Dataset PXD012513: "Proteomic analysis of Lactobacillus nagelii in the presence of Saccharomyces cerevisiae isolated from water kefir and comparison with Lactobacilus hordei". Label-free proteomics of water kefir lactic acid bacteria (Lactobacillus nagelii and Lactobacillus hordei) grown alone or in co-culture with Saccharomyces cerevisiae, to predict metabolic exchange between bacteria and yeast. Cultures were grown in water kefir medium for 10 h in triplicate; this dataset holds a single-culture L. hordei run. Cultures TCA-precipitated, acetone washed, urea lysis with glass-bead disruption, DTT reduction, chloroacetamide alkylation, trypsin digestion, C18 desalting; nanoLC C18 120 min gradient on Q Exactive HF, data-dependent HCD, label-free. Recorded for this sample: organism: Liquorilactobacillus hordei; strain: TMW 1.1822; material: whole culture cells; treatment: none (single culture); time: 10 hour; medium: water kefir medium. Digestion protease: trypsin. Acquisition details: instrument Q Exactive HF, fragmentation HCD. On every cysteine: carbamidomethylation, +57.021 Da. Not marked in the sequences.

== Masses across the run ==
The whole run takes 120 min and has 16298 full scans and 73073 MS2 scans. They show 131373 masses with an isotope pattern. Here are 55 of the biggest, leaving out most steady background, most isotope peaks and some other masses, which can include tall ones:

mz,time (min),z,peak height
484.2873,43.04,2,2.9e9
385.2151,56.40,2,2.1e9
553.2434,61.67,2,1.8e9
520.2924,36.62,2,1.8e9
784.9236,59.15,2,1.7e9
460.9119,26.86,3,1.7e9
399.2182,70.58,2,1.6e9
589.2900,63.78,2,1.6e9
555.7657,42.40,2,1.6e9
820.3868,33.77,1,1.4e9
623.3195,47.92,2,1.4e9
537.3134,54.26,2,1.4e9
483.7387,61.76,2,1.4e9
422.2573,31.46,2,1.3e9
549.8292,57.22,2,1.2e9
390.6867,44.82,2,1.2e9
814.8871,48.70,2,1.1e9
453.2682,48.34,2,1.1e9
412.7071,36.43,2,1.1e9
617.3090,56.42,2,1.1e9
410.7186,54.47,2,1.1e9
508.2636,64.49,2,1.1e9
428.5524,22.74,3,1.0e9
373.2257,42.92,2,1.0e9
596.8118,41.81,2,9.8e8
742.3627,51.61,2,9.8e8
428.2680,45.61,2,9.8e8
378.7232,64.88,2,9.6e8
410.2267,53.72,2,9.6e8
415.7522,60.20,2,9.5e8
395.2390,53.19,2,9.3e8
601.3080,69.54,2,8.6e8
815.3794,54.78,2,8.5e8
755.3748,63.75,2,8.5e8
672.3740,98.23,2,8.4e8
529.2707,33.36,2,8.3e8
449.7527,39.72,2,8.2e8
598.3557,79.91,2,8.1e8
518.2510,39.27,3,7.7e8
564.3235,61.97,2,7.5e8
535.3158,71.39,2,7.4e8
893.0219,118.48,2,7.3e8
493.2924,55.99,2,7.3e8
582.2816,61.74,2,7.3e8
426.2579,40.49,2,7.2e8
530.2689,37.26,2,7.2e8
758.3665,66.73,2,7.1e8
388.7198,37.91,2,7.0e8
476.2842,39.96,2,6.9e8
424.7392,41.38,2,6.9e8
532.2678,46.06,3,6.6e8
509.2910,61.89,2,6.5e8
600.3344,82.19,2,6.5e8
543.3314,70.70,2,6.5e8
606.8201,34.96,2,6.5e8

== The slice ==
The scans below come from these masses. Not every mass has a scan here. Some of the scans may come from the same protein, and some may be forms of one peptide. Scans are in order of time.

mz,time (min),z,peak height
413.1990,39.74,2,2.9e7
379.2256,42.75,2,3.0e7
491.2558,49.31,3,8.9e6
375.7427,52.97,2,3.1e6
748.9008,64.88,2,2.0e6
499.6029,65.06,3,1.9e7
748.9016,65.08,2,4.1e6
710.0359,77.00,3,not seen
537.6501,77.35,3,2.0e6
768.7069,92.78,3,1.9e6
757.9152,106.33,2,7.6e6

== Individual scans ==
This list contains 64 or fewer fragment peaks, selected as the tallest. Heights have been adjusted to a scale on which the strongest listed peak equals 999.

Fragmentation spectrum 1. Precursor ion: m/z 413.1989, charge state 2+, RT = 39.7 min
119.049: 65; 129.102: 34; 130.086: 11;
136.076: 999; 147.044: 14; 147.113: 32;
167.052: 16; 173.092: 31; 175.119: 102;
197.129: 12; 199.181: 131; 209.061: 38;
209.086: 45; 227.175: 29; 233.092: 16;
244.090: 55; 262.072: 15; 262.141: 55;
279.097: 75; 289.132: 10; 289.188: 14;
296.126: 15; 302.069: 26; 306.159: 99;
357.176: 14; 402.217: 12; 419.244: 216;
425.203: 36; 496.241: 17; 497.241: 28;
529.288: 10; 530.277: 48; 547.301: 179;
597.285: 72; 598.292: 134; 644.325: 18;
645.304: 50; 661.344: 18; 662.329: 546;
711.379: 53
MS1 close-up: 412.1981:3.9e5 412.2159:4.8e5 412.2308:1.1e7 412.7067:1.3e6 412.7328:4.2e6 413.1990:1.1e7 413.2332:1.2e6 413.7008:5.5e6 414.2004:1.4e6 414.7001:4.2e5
Fragment ions: imm Y = 136.076, y1 = 175.119, b2 = 279.097, y5-NH3 = 530.277, y5 = 547.301, y6-H2O = 644.325, y6-NH3 = 645.304, y6 = 662.329
Top candidate: YDPGFAR, fair

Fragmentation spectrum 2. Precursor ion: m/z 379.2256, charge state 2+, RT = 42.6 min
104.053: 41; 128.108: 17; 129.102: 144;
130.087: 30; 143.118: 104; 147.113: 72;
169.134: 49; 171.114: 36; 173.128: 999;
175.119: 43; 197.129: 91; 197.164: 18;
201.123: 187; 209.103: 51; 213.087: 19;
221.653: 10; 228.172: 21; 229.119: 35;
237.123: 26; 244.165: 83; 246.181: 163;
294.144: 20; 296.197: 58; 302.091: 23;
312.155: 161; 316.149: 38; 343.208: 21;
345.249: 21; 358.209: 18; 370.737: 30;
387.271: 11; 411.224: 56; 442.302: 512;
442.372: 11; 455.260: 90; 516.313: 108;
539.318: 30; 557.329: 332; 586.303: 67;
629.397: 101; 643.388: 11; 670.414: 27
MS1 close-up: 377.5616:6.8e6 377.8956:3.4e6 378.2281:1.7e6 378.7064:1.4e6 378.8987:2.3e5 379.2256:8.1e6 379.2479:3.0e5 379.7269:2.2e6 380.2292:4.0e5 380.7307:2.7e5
Fragment ions: y1-H2O = 129.102, y1-NH3 = 130.087, y1 = 147.113, internal PV-CO = 169.134, a2 = 173.128, internal PV = 197.129, b2 = 201.123, internal DP = 213.087, y4++ = 221.653, y2-H2O = 228.172, internal LD = 229.119, y2 = 246.181, internal PVV = 296.197, internal DPV = 312.155, b3 = 316.149, y3 = 345.249, internal DPVV = 411.224, y4 = 442.302, y5-H2O = 539.318, y5 = 557.329, y6 = 670.414
Top candidate: SLDPVVK, firm

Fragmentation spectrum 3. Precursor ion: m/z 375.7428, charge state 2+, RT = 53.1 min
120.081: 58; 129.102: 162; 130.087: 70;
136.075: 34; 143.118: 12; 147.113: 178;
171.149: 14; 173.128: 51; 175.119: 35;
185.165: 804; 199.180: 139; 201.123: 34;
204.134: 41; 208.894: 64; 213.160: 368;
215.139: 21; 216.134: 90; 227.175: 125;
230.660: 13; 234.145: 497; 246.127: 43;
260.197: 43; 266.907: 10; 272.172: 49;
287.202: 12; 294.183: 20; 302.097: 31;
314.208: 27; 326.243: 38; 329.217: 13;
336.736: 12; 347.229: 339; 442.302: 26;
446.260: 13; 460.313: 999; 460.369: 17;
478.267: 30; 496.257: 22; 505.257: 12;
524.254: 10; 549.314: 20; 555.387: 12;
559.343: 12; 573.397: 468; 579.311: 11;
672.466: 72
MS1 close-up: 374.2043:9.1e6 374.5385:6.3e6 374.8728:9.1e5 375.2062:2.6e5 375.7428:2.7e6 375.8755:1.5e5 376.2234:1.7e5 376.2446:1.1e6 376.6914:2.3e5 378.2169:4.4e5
Fragment ions: -
Top candidate: unidentified

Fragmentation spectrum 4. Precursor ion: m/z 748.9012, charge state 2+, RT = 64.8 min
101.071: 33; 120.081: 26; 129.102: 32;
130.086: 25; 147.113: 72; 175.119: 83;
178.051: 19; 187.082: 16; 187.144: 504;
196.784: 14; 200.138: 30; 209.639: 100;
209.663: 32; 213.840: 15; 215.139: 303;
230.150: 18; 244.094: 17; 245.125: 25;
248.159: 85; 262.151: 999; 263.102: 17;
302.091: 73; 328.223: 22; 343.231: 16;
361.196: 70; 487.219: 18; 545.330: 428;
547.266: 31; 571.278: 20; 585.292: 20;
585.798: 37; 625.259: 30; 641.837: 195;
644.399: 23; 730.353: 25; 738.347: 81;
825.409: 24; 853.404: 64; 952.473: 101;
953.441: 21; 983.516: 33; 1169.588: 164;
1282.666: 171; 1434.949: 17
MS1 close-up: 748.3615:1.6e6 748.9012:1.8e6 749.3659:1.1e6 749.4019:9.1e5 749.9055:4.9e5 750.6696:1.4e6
Fragment ions: y1-H2O = 129.102, y1-NH3 = 130.086, y1 = 147.113, a2 = 187.144, b2 = 215.139, y2-H2O = 230.150, y2 = 248.159, b3 = 328.223, y3-H2O = 343.231, y5 = 545.330, y11++ = 585.292, y12++ = 641.837, y6 = 644.399, a8 = 825.409, b8 = 853.404, b9 = 952.473, y9 = 983.516, y11 = 1169.588, y12 = 1282.666
Top candidate: TILGEDSHVPSLTK, firm

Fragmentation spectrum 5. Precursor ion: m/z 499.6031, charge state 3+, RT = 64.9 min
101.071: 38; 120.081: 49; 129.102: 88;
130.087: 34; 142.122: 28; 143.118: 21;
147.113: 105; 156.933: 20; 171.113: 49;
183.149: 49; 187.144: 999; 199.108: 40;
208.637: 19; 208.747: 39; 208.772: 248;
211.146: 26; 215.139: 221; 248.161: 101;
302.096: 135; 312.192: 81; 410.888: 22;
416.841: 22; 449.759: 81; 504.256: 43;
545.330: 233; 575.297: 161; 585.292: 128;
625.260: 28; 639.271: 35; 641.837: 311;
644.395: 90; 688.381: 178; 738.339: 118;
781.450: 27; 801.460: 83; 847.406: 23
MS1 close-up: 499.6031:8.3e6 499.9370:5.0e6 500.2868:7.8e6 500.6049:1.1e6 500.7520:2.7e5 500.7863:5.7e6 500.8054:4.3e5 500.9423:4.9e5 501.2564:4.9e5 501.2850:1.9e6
The same neutral mass as scan 4, at another charge and at about the same time. Shared peaks include scan 4's b2, y1, y2, y5, y6, y11++ and y12++.
Fragment ions: y1-H2O = 129.102, y1-NH3 = 130.087, internal LG-CO = 143.118, y1 = 147.113, internal LG = 171.113, a2 = 187.144, b2 = 215.139, y2 = 248.161, internal GED = 302.096, y5 = 545.330, y11++ = 585.292, y12++ = 641.837, y6 = 644.395, y7 = 781.450
Top candidate: TILGEDSHVPSLTK, firm
Likely interfering peptide: TPIIAGNWK/2 at m/z 500.28, with b2 = 199.108, b3 = 312.192, y4 = 504.256, y5 = 575.297, y6 = 688.381, y7 = 801.460

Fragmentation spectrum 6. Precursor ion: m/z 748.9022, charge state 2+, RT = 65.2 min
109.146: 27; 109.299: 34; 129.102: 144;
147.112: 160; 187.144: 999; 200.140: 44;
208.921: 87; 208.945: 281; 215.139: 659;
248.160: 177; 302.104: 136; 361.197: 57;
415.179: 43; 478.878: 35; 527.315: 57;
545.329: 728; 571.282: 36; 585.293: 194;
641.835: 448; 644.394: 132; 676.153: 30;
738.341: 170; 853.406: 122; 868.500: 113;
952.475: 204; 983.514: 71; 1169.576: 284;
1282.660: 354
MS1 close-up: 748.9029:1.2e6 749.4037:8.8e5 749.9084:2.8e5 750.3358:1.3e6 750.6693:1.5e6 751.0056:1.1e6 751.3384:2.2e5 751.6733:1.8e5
The same precursor as scan 4 and at about the same time. Recurring here: that scan's y2, y5, y6, y9, y11, y11++, y12 and y12++.
Fragment ions: y1-H2O = 129.102, y1 = 147.112, a2 = 187.144, b2 = 215.139, y2 = 248.160, internal LGED = 415.179, y5-H2O = 527.315, y5 = 545.329, y11++ = 585.293, y12++ = 641.835, y6 = 644.394, b8 = 853.406, b9 = 952.475, y9 = 983.514, y11 = 1169.576, y12 = 1282.660
Top candidate: TILGEDSHVPSLTK, firm

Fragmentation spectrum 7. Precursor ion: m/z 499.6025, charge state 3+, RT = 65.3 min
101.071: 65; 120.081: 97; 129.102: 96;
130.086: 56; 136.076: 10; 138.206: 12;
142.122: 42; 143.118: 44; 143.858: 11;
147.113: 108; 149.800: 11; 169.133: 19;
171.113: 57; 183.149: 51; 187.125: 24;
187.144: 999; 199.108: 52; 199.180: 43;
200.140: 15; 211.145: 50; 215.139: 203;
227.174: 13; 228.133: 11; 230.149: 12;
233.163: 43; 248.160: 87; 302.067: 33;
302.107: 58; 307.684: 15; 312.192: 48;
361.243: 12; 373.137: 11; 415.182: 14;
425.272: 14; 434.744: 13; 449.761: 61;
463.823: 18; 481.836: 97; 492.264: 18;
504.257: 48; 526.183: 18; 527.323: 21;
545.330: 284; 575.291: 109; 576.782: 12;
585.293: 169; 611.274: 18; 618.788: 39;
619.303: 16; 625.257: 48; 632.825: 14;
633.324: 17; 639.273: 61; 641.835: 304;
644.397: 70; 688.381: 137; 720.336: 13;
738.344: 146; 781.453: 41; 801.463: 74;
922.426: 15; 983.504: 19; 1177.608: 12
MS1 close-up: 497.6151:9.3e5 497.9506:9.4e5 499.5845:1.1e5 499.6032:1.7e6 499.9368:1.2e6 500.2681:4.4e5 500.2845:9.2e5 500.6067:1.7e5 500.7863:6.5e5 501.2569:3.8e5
The same precursor as scan 5 and at about the same time. The peaks in common include that scan's b2, y1, y2, y5, y6, y7, y11++ and y12++.
Fragment ions: y1-H2O = 129.102, y1-NH3 = 130.086, internal LG-CO = 143.118, y1 = 147.113, internal LG = 171.113, a2 = 187.144, internal IL-CO = 199.180, b2 = 215.139, internal IL = 227.174, y2-H2O = 230.149, y2 = 248.160, y3 = 361.243, internal LGED = 415.182, y8++ = 434.744, y9++ = 492.264, y5-H2O = 527.323, y5 = 545.330, y11-NH3++ = 576.782, y11++ = 585.293, y12-H2O++ = 632.825, y12-NH3++ = 633.324, y12++ = 641.835, y6 = 644.397, y7 = 781.453, y9 = 983.504
Top candidate: TILGEDSHVPSLTK, firm
Likely interfering peptide: TPIIAGNWK/2 at m/z 500.29, with b2 = 199.108, b3 = 312.192, y4 = 504.257, y5 = 575.291, y6 = 688.381, y7 = 801.463

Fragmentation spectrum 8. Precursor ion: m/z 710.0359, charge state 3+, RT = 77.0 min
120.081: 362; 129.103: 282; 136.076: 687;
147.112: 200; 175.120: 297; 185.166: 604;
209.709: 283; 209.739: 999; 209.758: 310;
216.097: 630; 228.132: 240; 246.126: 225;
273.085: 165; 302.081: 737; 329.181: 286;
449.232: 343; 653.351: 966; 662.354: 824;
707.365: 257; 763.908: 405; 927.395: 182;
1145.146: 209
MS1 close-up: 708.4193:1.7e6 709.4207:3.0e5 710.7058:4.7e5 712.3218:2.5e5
Fragment ions: -
Top candidate: unidentified

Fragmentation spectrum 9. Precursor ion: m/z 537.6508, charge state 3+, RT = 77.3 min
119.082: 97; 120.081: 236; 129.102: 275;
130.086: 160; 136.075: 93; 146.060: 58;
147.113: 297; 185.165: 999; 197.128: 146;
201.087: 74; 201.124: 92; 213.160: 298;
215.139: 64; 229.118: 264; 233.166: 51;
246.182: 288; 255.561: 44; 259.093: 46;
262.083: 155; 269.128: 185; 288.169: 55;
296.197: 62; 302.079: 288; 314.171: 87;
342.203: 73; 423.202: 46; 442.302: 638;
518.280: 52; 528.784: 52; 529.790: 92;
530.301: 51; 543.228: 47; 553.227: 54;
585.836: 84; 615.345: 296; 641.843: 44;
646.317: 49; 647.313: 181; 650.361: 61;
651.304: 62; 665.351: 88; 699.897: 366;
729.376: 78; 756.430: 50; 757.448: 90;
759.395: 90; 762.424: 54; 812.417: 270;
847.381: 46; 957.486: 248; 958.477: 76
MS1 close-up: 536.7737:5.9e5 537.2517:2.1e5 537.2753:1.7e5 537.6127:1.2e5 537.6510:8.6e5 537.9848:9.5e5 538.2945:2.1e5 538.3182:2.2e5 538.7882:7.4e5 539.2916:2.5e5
Compared with scan 2, this peptide measures about 853.49 Da heavier. The peaks in common include that scan's y1, y2 and y4.
Fragment ions: y1-H2O = 129.102, y1-NH3 = 130.086, y1 = 147.113, a2 = 185.165, internal PV = 197.128, internal SL = 201.124, b2 = 213.160, internal VE = 229.118, y2 = 246.182, internal PVV = 296.197, internal IVE = 342.203, y4 = 442.302, y11++ = 585.836, y12-NH3++ = 641.843, y12++ = 650.361, y13++ = 699.897, y14++ = 756.430, y7 = 757.448
Top candidate: VIVELGDKSLDPVVK, firm

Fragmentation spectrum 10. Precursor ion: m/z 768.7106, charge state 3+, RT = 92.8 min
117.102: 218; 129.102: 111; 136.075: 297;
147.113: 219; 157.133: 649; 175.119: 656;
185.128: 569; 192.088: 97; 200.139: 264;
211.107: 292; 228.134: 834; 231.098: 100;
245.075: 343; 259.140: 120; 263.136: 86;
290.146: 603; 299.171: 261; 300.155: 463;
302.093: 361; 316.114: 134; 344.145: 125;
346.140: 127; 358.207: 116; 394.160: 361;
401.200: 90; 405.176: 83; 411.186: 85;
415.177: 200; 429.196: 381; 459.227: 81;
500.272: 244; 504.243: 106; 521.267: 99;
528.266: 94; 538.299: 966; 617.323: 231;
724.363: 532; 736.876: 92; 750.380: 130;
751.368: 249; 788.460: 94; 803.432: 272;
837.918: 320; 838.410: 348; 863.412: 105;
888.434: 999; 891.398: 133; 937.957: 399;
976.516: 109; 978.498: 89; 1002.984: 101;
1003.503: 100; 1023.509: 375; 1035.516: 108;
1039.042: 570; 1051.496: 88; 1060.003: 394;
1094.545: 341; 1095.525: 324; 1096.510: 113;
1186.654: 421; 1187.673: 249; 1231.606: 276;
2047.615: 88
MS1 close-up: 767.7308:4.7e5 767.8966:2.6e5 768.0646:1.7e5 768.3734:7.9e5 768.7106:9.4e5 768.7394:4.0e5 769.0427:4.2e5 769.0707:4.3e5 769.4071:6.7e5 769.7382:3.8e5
Fragment ions: -
Top candidate: none found

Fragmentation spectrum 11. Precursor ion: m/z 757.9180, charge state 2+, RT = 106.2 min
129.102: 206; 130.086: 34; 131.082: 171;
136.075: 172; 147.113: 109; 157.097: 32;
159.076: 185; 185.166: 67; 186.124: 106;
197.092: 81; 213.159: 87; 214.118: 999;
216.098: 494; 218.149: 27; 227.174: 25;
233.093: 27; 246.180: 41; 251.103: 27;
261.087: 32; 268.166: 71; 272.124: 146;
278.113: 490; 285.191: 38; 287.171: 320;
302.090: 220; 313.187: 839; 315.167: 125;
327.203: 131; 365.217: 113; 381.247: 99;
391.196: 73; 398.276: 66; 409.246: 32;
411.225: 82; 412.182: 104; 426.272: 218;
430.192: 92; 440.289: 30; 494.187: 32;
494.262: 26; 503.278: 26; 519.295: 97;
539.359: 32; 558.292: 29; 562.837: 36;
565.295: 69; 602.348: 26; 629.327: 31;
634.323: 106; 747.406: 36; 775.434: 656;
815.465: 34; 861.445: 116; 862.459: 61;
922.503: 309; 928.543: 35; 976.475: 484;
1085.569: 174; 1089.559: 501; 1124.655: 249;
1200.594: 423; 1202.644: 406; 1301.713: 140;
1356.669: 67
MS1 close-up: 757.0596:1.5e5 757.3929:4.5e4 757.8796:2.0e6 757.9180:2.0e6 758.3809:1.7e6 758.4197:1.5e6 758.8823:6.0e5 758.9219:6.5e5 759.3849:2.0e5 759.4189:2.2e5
Fragment ions: y1-H2O = 129.102, y1-NH3 = 130.086, y1 = 147.113, internal VL-CO = 185.166, a2 = 186.124, b2-NH3 = 197.092, internal VL = 213.159, b2 = 214.118, internal LI = 227.174, y2 = 246.180, a3 = 285.191, b3 = 313.187, internal NVL = 327.203, a4 = 398.276, b4-NH3 = 409.246, b4 = 426.272, internal NVLI = 440.289, y4 = 519.295, b5 = 539.359, y5 = 634.323, y6 = 747.406, y7 = 861.445, y8 = 976.475, y9 = 1089.559, y10 = 1202.644, y11 = 1301.713
Top candidate: VNVLIDNLDCLVK, firm
Likely interfering peptide: SAGVDYFPLAEFAK/2 at m/z 757.88, with b2 = 159.076, b3 = 216.098, y2 = 218.149, b4 = 315.167, y3 = 365.217, b5 = 430.192, y4 = 494.262, y5 = 565.295, y7 = 775.434, y8 = 922.503, y9 = 1085.569, y10 = 1200.594

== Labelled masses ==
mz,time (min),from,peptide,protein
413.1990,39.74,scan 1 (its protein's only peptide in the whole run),YDPGFAR (uncertain),"ABZ2, if the peptide is right (rests on one peptide)"
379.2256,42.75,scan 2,SLDPVVK,Fatty acid-binding protein DegV (A0A3S6QRF8)
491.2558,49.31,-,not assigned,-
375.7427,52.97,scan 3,not assigned,-
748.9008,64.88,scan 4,TILGEDSHVPSLTK,Fatty acid-binding protein DegV (A0A3S6QRF8)
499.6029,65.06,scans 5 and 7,TILGEDSHVPSLTK,Fatty acid-binding protein DegV (A0A3S6QRF8)
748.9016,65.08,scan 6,TILGEDSHVPSLTK,Fatty acid-binding protein DegV (A0A3S6QRF8)
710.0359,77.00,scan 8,not assigned,-
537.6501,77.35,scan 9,VIVELGDKSLDPVVK,Fatty acid-binding protein DegV (A0A3S6QRF8)
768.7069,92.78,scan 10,not assigned,-
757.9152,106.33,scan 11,VNVLIDNLDCLVK,Fatty acid-binding protein DegV (A0A3S6QRF8)

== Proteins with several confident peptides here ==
- Scans 2, 4, 5, 6, 7, 9 and 11: 4 peptides of Fatty acid-binding protein DegV (BSQ49_00415, A0A3S6QRF8, Liquorilactobacillus hordei). These scans cover residues 156-168, 187-201 and 245-258 of its 284 residues.